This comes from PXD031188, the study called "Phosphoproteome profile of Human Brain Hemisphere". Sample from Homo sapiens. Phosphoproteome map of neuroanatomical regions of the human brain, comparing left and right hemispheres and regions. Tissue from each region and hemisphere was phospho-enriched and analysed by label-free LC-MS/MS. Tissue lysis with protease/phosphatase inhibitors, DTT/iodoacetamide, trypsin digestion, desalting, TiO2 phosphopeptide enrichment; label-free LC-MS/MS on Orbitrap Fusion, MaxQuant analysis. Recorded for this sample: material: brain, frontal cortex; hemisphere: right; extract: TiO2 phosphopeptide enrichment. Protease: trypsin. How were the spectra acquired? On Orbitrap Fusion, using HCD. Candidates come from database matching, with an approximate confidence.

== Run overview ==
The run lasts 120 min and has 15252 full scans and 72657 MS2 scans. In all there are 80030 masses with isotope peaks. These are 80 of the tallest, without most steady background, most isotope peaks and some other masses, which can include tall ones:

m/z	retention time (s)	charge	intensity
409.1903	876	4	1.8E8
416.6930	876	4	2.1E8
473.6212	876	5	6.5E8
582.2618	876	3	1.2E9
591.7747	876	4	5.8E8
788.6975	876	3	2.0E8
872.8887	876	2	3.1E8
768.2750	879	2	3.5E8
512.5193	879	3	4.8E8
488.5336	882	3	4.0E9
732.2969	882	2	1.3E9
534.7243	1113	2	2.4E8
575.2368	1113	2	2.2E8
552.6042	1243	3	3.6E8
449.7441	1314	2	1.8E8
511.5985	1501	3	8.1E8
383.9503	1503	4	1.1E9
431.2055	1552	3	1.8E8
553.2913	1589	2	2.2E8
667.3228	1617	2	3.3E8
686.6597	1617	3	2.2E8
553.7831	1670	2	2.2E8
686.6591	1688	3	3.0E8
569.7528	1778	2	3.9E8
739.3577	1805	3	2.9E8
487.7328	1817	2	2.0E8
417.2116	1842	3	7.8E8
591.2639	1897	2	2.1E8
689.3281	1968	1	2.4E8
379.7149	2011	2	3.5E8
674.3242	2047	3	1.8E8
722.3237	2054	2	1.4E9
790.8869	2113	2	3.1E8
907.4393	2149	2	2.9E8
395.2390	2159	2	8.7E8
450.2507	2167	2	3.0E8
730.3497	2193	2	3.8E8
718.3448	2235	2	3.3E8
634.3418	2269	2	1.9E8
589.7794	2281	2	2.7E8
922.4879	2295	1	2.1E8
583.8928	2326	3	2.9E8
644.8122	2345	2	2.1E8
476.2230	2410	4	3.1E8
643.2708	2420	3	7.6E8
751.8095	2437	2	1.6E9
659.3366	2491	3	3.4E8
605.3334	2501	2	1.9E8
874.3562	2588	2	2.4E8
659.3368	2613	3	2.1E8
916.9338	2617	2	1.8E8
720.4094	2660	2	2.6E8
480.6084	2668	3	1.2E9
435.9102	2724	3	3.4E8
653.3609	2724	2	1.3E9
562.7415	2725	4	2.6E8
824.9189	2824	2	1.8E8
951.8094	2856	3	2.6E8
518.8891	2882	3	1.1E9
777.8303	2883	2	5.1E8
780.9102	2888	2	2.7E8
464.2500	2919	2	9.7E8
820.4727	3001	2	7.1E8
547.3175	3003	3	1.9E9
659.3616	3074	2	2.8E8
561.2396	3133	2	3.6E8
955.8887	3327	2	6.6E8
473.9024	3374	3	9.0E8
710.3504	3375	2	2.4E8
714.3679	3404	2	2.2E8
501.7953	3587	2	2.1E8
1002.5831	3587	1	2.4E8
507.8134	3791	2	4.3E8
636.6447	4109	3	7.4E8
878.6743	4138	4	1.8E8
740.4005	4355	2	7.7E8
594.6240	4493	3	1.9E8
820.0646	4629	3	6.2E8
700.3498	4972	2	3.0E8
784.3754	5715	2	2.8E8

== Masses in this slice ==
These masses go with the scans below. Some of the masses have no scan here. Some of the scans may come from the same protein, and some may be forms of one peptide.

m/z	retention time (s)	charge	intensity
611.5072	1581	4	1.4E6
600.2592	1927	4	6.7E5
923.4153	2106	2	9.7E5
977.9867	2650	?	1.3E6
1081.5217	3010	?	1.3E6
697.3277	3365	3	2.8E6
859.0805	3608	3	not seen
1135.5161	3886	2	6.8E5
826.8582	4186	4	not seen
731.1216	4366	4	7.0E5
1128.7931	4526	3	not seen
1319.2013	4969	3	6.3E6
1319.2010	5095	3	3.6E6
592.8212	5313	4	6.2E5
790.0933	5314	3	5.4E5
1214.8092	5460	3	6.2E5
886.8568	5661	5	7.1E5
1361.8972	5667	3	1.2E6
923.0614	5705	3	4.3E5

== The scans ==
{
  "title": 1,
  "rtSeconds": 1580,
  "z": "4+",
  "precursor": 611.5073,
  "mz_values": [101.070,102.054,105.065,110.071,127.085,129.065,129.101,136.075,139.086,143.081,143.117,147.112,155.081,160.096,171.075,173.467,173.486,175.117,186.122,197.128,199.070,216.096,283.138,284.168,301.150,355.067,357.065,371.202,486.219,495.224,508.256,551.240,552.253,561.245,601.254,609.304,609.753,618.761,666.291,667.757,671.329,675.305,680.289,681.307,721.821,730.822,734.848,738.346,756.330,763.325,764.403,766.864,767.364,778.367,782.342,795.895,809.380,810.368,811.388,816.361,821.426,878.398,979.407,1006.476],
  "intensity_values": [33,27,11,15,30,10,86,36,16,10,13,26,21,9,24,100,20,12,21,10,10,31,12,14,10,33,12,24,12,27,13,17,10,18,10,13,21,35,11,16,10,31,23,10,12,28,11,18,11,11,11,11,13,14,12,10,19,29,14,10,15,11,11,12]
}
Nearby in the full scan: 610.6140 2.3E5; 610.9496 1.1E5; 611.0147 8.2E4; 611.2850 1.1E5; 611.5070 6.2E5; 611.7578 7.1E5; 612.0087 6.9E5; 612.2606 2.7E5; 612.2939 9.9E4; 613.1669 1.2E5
What it could be:
1. GKDSYETSQLDDQS[Phospho]AETHSHK (confident)
Source protein: Osteopontin (SPP1, P10451)
Fragment matches: 147.112 y1 | 284.168 y2 | 371.202 y3 | 508.256 y4 | 609.304 y5 | 738.346 y6 | 809.380 y7 | 667.757 y11++ | 186.122 b2 | 301.150 b3 | 551.240 b5 | 680.289 b6 | 129.101 y1-H2O | 878.398 y8-H3PO4 | 1006.476 y9-H3PO4 | 561.245 y10-H3PO4++ | 618.761 y11-H3PO4++ | 675.305 y12-H3PO4++ | 283.138 b3-H2O | 763.325 b7-H2O | 979.407 b9-NH3 | 101.070 imm(Q) | 102.054 imm(E) | 110.071 imm(H) | 136.075 imm(Y)

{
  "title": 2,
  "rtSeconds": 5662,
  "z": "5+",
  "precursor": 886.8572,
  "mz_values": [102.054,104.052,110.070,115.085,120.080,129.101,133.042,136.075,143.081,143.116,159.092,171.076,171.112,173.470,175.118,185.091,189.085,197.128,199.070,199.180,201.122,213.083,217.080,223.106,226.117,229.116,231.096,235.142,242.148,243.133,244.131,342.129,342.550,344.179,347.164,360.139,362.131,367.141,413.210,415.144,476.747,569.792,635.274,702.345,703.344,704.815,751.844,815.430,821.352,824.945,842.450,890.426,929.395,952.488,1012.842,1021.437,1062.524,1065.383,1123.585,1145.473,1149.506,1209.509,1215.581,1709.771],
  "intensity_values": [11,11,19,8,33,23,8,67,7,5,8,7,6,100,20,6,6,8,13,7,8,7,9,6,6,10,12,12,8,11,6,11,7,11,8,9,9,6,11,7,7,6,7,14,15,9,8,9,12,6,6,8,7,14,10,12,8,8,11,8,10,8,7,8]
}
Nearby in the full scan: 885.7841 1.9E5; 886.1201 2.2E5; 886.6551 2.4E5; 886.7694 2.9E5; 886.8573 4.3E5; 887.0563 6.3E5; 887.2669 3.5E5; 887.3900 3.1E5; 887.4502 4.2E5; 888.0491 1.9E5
What it could be:
1. ESYVETELIFALAKTNRLAELEEFINGPNNAHIQQVGDR at M+1 (possible)
2. ESYVETELIFALAKTNRLAELEEFIN[Deamidated]GPNNAHIQQVGDR (unlikely)
Deamidation and a 13C precursor both add about 1 Da.
Source protein: Clathrin heavy chain 1 (CLTC, Q00610), if the peptide is right
Fragment matches under the best match: 175.118 y1 | 347.164 y3 | 702.345 y6 | 815.430 y7 | 952.488 y8 | 476.747 y8++ | 703.344 y13++ | 217.080 b2 | 199.070 b2-H2O | 362.131 b3-H2O | 102.054 a1 | 189.085 a2 | 342.129 ETE-H2O internal | 344.179 TEL internal | 360.139 ETE internal | 413.210 QQVG internal | 110.070 imm(H) | 120.080 imm(F) | 136.075 imm(Y)

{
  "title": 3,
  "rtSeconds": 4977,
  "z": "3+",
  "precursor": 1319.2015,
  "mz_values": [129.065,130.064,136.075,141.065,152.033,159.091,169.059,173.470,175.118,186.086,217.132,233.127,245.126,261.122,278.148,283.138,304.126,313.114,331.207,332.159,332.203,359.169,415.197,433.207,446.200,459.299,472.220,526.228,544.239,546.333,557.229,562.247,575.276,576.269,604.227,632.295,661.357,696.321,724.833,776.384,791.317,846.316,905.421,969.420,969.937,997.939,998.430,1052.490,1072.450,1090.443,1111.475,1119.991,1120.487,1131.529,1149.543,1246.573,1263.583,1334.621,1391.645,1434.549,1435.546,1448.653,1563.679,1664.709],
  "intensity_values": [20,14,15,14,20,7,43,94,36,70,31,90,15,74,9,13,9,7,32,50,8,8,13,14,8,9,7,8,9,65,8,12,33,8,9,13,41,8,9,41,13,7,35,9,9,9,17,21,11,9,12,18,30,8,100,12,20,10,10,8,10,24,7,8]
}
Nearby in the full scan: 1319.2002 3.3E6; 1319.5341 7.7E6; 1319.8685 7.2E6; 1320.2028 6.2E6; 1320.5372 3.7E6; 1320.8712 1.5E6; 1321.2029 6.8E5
What it could be:
1. GQPYATEWS[Phospho]DDESGNPFGGSETN[Deamidated]GGANPFEDDSKGVR (probable)
Source protein: Protein kinase C and casein kinase substrate in neurons protein 1 (PACSIN1, Q9BY11)
Fragment matches: 175.118 y1 | 331.207 y3 | 459.299 y4 | 546.333 y5 | 661.357 y6 | 776.384 y7 | 905.421 y8 | 1052.490 y9 | 1149.543 y10 | 575.276 y10++ | 1263.583 y11 | 632.295 y11++ | 1334.621 y12 | 1391.645 y13 | 696.321 y13++ | 1448.653 y14 | 724.833 y14++ | 1563.679 y15 | 969.420 y19++ | 997.939 y20++ | 1119.991 y22++ | 186.086 b2 | 283.138 b3 | 446.200 b4 | 1131.529 y10-H2O | 1246.573 y11-NH3 | 1111.475 y22-NH3++ | 169.059 b2-NH3 | 129.065 GA internal | 217.132 PF-CO internal | 233.127 PY-CO internal | 245.126 PF internal | 261.122 PY internal | 332.159 PYA internal | 359.169 NPF internal | 433.207 PYAT internal | 562.247 PYATE internal | 136.075 imm(Y) | 159.091 imm(W) | 1120.487 y22++ isotope

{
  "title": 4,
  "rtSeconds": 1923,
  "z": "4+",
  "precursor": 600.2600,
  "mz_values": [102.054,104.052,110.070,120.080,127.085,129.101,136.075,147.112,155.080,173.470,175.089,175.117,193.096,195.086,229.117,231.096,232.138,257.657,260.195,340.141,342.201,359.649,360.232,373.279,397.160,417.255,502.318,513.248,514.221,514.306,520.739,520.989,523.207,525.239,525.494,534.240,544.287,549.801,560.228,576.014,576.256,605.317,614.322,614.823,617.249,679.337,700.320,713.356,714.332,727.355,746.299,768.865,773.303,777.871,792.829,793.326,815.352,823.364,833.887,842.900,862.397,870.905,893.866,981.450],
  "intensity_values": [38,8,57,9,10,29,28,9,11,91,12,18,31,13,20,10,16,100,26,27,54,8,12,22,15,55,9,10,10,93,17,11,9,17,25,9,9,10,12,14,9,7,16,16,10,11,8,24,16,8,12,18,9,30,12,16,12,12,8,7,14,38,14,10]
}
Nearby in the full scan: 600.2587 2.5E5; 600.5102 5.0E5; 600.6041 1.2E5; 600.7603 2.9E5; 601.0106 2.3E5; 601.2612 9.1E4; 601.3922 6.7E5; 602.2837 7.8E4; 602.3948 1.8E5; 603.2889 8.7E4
What it could be:
1. MAHGYGEES[Phospho]EEERGLEPGKGR (confident)
Source protein: Secretogranin-1 (CHGB, P05060)
Fragment matches: 175.117 y1 | 232.138 y2 | 360.232 y3 | 417.255 y4 | 514.306 y5 | 257.657 y5++ | 549.801 y10++ | 614.322 y11++ | 340.141 b3 | 397.160 b4 | 560.228 b5 | 617.249 b6 | 746.299 b7 | 605.317 y11-H2O++ | 713.356 y13-H3PO4++ | 777.871 y14-H3PO4++ | 870.905 y16-H3PO4++ | 893.866 b16-H3PO4++ | 175.089 a2 | 127.085 PG-CO internal | 155.080 PG internal | 195.086 HG internal | 102.054 imm(E) | 104.052 imm(M) | 110.070 imm(H) | 136.075 imm(Y) | 614.823 y11++ isotope

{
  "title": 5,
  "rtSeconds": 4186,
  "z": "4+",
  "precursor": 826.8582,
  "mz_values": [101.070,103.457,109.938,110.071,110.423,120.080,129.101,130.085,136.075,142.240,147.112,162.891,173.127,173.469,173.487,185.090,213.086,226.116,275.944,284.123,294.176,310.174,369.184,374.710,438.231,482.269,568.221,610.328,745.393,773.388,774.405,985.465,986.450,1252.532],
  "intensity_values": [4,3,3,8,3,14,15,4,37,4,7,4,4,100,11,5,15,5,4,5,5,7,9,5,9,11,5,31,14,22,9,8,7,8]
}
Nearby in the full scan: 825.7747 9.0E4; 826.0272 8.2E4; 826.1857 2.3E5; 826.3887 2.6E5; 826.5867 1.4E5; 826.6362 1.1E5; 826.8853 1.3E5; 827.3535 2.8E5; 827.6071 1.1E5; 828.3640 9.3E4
What it could be:
1. RPDIQYPDATDEDITSHMES[Phospho]EELNGAYK (likely)
2. RPDIQYPDATDEDITS[Phospho]HMESEELNGAYK (unlikely)
3. RPDIQYPDAT[Phospho]DEDITSHMESEELNGAYK (unlikely)
4. RPDIQYPDATDEDIT[Phospho]SHMESEELNGAYK (unlikely)
Too few site-determining ions to place the modification firmly.
Source protein: Osteopontin (SPP1, P10451)
Fragment matches under the best match: 147.112 y1 | 310.174 y2 | 438.231 y4 | 369.184 b3 | 482.269 b4 | 610.328 b5 | 773.388 b6 | 985.465 b8 | 129.101 y1-H2O | 130.085 y1-NH3 | 1252.532 y11-H3PO4 | 745.393 a6 | 284.123 PDA internal | 101.070 imm(Q) | 110.071 imm(H) | 136.075 imm(Y)

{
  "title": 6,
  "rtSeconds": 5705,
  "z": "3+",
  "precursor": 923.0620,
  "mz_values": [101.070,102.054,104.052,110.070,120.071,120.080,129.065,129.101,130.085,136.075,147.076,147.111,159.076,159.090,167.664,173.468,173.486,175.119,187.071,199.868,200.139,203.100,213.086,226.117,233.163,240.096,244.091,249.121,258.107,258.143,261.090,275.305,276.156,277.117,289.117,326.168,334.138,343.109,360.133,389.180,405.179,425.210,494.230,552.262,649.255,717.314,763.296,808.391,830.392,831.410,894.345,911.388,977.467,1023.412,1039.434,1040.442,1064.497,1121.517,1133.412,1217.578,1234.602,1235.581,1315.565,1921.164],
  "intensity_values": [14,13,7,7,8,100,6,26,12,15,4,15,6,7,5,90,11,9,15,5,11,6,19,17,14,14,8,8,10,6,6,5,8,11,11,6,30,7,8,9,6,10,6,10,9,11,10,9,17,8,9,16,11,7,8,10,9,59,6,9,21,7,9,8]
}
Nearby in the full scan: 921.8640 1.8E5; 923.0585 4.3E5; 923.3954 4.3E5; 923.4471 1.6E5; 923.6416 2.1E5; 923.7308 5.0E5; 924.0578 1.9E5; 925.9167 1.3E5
What it could be:
1. TTPQYMENMEQVFEQCQQFEEK (probable)
Source protein: Protein kinase C and casein kinase substrate in neurons protein 1 (PACSIN1, Q9BY11)
Fragment matches: 147.111 y1 | 276.156 y2 | 552.262 y4 | 808.391 y6 | 911.388 y7 | 1039.434 y8 | 1315.565 y10 | 1023.412 y16++ | 203.100 b2 | 129.101 y1-H2O | 130.085 y1-NH3 | 258.143 y2-H2O | 894.345 y7-NH3 | 360.133 QCQ internal | 389.180 PQY internal | 101.070 imm(Q) | 102.054 imm(E) | 104.052 imm(M) | 120.080 imm(F) | 136.075 imm(Y)

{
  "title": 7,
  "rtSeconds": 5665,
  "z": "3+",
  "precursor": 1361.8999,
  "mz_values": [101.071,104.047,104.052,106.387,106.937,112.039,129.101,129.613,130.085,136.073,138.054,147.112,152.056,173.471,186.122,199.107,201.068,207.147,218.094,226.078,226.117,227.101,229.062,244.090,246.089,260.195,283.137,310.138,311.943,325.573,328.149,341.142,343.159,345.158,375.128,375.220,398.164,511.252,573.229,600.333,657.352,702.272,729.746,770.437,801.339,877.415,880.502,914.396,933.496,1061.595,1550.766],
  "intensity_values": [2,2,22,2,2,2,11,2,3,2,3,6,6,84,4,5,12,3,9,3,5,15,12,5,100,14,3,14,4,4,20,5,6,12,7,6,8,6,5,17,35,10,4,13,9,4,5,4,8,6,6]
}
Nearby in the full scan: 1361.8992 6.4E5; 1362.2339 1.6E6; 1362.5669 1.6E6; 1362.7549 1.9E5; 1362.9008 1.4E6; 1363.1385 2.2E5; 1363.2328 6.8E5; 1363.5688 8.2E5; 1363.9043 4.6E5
What it could be:
1. MNVPETMNEVLDMS[Phospho]DDEGEDAMTGDTDKYLGPQDLK (possible)
2. MNVPET[Phospho]MNEVLDMSDDEGEDAMTGDTDKYLGPQDLK (unlikely)
Too few site-determining ions to place the modification firmly.
Source protein: Isoform 5 of Ankyrin-3 (ANK3, Q12955-7)
Fragment matches under the best match: 147.112 y1 | 260.195 y2 | 375.220 y3 | 600.333 y5 | 657.352 y6 | 770.437 y7 | 933.496 y8 | 1061.595 y9 | 1550.766 y14 | 246.089 b2 | 345.158 b3 | 129.101 y1-H2O | 130.085 y1-NH3 | 229.062 b2-NH3 | 218.094 a2 | 199.107 PE-CO internal | 226.117 PQ internal | 227.101 PE internal | 244.090 NE internal | 283.137 GPQ internal | 310.138 PET-H2O internal | 328.149 PET internal | 341.142 PQD internal | 343.159 NEV internal | 398.164 GPQD internal | 573.229 PETMN internal | 702.272 PETMNE internal | 101.071 imm(Q) | 104.052 imm(M) | 136.073 imm(Y)

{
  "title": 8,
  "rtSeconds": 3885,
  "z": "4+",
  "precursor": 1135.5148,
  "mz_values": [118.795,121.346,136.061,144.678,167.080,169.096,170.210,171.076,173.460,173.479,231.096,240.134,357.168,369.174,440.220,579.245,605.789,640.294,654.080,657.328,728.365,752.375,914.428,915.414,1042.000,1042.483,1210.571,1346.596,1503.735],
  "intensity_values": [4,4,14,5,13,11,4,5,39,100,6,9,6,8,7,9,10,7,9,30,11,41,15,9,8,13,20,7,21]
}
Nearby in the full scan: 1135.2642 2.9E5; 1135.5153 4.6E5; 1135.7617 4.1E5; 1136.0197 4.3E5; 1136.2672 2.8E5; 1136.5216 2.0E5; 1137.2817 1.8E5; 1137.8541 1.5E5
What it could be: no reliable match

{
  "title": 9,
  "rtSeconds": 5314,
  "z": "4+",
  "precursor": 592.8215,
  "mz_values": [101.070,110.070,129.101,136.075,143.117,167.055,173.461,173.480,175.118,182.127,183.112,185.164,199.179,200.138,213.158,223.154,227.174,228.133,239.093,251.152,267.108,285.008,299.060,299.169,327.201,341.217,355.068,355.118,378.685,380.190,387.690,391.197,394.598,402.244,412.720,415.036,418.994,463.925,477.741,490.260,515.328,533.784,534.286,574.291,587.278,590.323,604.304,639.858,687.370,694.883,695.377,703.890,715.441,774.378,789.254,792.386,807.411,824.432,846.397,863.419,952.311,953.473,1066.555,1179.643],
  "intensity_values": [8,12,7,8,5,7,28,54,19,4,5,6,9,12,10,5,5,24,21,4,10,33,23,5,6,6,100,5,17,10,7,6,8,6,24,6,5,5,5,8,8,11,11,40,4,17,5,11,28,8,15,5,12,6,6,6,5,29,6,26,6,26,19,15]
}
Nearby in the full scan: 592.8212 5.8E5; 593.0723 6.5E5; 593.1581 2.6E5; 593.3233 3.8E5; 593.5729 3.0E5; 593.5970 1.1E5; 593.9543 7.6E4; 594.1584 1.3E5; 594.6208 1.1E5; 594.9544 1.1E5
What it could be:
1. KFDVNTSAVQVLIEHIGNLDR (confident)
Source protein: Clathrin heavy chain 1 (CLTC, Q00610)
Fragment matches: 175.118 y1 | 574.291 y5 | 687.370 y6 | 824.432 y7 | 412.720 y7++ | 953.473 y8 | 1066.555 y9 | 533.784 y9++ | 1179.643 y10 | 590.323 y10++ | 639.858 y11++ | 703.890 y12++ | 391.197 b3 | 490.260 b4 | 604.304 b5 | 792.386 b7 | 863.419 b8 | 807.411 y7-NH3 | 694.883 y12-H2O++ | 695.377 y12-NH3++ | 587.278 b5-NH3 | 774.378 b7-H2O | 387.690 b7-H2O++ | 846.397 b8-NH3 | 185.164 VL-CO internal | 199.179 LI-CO internal | 200.138 VQ-CO internal | 213.158 VL internal | 227.174 LI internal | 228.133 VQ internal | 267.108 EH internal | 299.169 AVQ internal | 327.201 VQV internal | 341.217 QVL internal | 380.190 IEH internal | 101.070 imm(Q) | 110.070 imm(H) | 534.286 y9++ isotope

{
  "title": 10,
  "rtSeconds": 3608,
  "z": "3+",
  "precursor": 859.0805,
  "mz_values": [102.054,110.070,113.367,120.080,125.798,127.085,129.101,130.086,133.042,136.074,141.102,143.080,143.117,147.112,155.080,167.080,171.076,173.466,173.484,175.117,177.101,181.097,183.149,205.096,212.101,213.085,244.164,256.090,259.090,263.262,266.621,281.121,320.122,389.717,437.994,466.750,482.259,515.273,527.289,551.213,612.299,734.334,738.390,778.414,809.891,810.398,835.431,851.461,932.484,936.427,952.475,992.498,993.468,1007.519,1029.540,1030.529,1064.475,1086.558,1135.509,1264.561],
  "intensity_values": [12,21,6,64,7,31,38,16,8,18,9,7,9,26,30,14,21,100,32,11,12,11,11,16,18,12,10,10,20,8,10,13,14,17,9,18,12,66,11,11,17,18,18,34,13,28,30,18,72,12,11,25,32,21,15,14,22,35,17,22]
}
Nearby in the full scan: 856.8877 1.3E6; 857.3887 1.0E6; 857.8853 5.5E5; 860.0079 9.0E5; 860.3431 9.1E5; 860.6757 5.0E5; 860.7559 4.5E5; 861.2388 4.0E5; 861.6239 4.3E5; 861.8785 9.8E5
What it could be:
1. AADRLPNLSS[Phospho]PSAEGPPGPPSGPAPR (possible)
2. AADRLPNLS[Phospho]SPSAEGPPGPPSGPAPR (unlikely)
3. AADRLPNLSSPS[Phospho]AEGPPGPPSGPAPR (unlikely)
Too few site-determining ions to place the modification firmly.
Source protein: Target of Myb1 membrane trafficking protein (TOM1, O60784)
Fragment matches under the best match: 175.117 y1 | 778.414 y8 | 835.431 y9 | 932.484 y10 | 466.750 y10++ | 1029.540 y11 | 515.273 y11++ | 1086.558 y12 | 143.080 b2 | 527.289 b5 | 738.390 b7 | 851.461 b8 | 1007.519 b10-H3PO4 | 102.054 imm(E)

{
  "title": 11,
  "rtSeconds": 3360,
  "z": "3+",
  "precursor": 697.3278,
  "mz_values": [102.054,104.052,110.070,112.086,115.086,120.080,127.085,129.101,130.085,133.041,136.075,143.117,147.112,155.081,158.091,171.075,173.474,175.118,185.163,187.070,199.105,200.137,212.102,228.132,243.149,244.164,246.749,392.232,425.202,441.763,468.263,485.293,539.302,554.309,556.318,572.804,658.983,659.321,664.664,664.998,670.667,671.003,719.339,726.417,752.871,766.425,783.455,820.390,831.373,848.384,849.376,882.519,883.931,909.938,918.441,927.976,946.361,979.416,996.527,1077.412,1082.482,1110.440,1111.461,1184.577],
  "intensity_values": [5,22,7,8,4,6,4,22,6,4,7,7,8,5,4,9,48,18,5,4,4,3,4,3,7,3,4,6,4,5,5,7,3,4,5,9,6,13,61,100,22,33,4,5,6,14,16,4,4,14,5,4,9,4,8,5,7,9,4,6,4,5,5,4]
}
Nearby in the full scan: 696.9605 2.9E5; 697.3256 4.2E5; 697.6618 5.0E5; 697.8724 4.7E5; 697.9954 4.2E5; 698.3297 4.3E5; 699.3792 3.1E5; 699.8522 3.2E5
What it could be:
1. RS[Phospho]YVSSGEMMVGGLAPGRR (probable)
Source protein: Glial fibrillary acidic protein (GFAP, P14136)
Fragment matches: 175.118 y1 | 485.293 y4 | 243.149 y4++ | 783.455 y8 | 392.232 y8++ | 882.519 y9 | 441.763 y9++ | 572.804 y11++ | 752.871 y15++ | 883.931 y17++ | 946.361 b8 | 1077.412 b9 | 158.091 y1-NH3 | 468.263 y4-NH3 | 539.302 y5-NH3 | 766.425 y8-NH3 | 996.527 y10-NH3 | 918.441 y18-H3PO4++ | 719.339 b7-H3PO4 | 848.384 b8-H3PO4 | 979.416 b9-H3PO4 | 664.664 precursor-H3PO4+++ | 228.132 GGL internal | 102.054 imm(E) | 104.052 imm(M) | 112.086 imm(R-NH3) | 136.075 imm(Y) | 664.998 precursor-H3PO4+++ isotope

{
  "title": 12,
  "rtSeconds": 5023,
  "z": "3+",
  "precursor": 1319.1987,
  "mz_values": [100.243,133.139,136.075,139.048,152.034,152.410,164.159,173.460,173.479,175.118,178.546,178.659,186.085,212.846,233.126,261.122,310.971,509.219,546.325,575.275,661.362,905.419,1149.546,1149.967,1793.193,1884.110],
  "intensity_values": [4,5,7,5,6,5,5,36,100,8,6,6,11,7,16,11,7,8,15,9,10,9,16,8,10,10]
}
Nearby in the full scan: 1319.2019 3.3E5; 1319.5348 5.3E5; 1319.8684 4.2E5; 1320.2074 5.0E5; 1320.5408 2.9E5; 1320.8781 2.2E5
What it could be:
1. GQPY[Phospho]ATEWSDDESGNPFGGSETN[Deamidated]GGANPFEDDSKGVR (unlikely)
2. GQPY[Phospho]ATEWSDDESGNPFGGSETNGGAN[Deamidated]PFEDDSKGVR (unlikely)
Source protein: Protein kinase C and casein kinase substrate in neurons protein 1 (PACSIN1, Q9BY11), if the peptide is right
Fragment matches under the best match: 175.118 y1 | 546.325 y5 | 661.362 y6 | 905.419 y8 | 1149.546 y10 | 575.275 y10++ | 186.085 b2 | 136.075 imm(Y)

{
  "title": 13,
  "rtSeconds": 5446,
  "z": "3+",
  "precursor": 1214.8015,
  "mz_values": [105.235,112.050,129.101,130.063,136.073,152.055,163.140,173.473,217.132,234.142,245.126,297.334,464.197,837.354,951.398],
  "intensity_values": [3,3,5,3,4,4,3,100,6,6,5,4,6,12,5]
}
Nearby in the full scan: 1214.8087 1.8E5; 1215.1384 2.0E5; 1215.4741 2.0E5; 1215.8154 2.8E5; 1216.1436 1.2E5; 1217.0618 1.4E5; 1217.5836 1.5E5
What it could be:
1. GQPYATEWSDDESGNPFGGS[Phospho]ETNGGANPFEDDSK (unlikely)
2. GQPYATEWS[Phospho]DDESGNPFGGSETNGGANPFEDDSK (unlikely)
3. GQPYATEWSDDES[Phospho]GNPFGGSETNGGANPFEDDSK (unlikely)
4. GQPYATEWSDDESGNPFGGSET[Phospho]NGGANPFEDDSK (unlikely)
Too few site-determining ions to place the modification firmly.
Source protein: Protein kinase C and casein kinase substrate in neurons protein 1 (PACSIN1, Q9BY11), if the peptide is right
Fragment matches under the best match: 234.142 y2 | 464.197 y4 | 837.354 y7 | 951.398 y8 | 129.101 y1-H2O | 136.073 imm(Y)

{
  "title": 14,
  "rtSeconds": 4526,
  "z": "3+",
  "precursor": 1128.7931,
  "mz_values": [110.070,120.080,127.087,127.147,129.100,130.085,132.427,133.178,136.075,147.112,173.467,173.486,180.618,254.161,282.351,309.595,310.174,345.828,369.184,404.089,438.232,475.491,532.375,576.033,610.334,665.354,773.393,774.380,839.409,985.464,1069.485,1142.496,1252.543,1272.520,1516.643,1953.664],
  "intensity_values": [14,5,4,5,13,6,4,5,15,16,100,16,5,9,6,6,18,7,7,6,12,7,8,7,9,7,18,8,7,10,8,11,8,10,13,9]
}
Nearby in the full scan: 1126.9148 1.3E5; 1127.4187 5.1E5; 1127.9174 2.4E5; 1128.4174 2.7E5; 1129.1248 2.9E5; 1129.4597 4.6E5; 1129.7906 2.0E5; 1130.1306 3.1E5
What it could be:
1. RPDIQYPDATDEDITS[Phospho]HMES[Phospho]EELNGAYK (possible)
2. RPDIQYPDATDEDIT[Phospho]SHMES[Phospho]EELNGAYK (unlikely)
Too few site-determining ions to place the modification firmly.
Source protein: Osteopontin (SPP1, P10451)
Fragment matches under the best match: 147.112 y1 | 310.174 y2 | 438.232 y4 | 665.354 y6 | 254.161 b2 | 369.184 b3 | 610.334 b5 | 773.393 b6 | 985.464 b8 | 1516.643 b13 | 129.100 y1-H2O | 130.085 y1-NH3 | 1252.543 y11-H3PO4 | 110.070 imm(H) | 136.075 imm(Y)

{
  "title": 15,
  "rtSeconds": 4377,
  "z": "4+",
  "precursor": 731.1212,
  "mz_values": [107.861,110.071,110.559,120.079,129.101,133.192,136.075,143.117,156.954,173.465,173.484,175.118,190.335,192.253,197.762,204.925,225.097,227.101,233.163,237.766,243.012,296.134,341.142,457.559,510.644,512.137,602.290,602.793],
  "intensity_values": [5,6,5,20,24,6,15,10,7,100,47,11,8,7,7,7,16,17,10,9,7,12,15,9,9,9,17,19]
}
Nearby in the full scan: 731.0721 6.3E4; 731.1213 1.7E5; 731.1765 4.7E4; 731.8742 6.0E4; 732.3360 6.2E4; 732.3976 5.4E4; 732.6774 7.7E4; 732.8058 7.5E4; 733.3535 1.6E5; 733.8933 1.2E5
What it could be: no confident match

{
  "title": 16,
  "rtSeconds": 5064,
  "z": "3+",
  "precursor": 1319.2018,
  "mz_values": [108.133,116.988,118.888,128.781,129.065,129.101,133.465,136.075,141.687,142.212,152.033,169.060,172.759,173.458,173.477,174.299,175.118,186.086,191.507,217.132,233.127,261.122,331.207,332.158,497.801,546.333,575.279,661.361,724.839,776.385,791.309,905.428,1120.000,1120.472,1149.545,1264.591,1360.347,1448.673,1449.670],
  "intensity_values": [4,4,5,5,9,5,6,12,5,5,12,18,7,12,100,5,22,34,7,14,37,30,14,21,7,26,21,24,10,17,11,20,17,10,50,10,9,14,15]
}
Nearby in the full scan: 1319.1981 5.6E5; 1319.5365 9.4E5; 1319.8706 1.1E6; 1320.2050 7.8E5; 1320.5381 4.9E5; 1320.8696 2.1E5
Same precursor as scan 3. A modification may sit on another residue here, which would move the fragments between the two sites. The peaks in common include scan 3's y6, y7, y8, y10, y10++, y14, y14++ and y22++.
What it could be:
1. GQPY[Phospho]ATEWSDDESGNPFGGSETN[Deamidated]GGANPFEDDSKGVR (likely)
2. GQPYATEWSDDESGNPFGGS[Phospho]ETNGGANPFEDDSKGVR at M+1 (unlikely)
Source protein: Protein kinase C and casein kinase substrate in neurons protein 1 (PACSIN1, Q9BY11), if the peptide is right
Fragment matches under the best match: 175.118 y1 | 331.207 y3 | 546.333 y5 | 661.361 y6 | 776.385 y7 | 905.428 y8 | 1149.545 y10 | 575.279 y10++ | 1448.673 y14 | 724.839 y14++ | 1120.000 y22++ | 186.086 b2 | 169.060 b2-NH3 | 129.065 GA internal | 136.075 imm(Y) | 1449.670 y14 isotope

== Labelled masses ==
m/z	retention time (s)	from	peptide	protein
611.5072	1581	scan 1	GKDSYETSQLDDQS[Phospho]AETHSHK	SPP1
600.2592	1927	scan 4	MAHGYGEES[Phospho]EEERGLEPGKGR	CHGB
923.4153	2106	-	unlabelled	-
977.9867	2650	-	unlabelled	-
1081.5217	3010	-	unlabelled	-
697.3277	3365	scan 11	RS[Phospho]YVSSGEMMVGGLAPGRR	GFAP
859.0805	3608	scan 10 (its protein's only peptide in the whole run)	AADRLPNLSS[Phospho]PSAEGPPGPPSGPAPR (site uncertain)	TOM1 (rests on one peptide)
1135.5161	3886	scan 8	unlabelled	-
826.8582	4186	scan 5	RPDIQYPDATDEDITSHMES[Phospho]EELNGAYK (site uncertain)	SPP1
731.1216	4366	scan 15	unlabelled	-
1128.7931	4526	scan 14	RPDIQYPDATDEDITS[Phospho]HMES[Phospho]EELNGAYK (site uncertain)	SPP1
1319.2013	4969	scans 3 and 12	GQPYATEWS[Phospho]DDESGNPFGGSETN[Deamidated]GGANPFEDDSKGVR	PACSIN1
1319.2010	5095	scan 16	GQPY[Phospho]ATEWSDDESGNPFGGSETN[Deamidated]GGANPFEDDSKGVR (uncertain)	PACSIN1, if the peptide is right
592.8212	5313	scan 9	KFDVNTSAVQVLIEHIGNLDR	CLTC
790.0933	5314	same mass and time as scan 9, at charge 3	KFDVNTSAVQVLIEHIGNLDR	CLTC
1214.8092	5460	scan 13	GQPYATEWSDDESGNPFGGS[Phospho]ETNGGANPFEDDSK (only a guess)	PACSIN1, if the peptide is right
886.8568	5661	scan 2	ESYVETELIFALAKTNRLAELEEFINGPNNAHIQQVGDR at M+1 (uncertain)	CLTC, if the peptide is right
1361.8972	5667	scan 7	MNVPETMNEVLDMS[Phospho]DDEGEDAMTGDTDKYLGPQDLK (site uncertain)	ANK3
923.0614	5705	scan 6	TTPQYMENMEQVFEQCQQFEEK	PACSIN1

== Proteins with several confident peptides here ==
- Scans 1, 5 and 14: 2 peptides of Osteopontin (SPP1, P10451). These scans cover residues 176-203 and 221-241 of its 314 residues.
- Scans 3 and 6: 2 peptides of Protein kinase C and casein kinase substrate in neurons protein 1 (PACSIN1, Q9BY11). These scans cover residues 219-240 and 353-389 of its 444 residues. Scans 12, 13 and 16 may belong here too.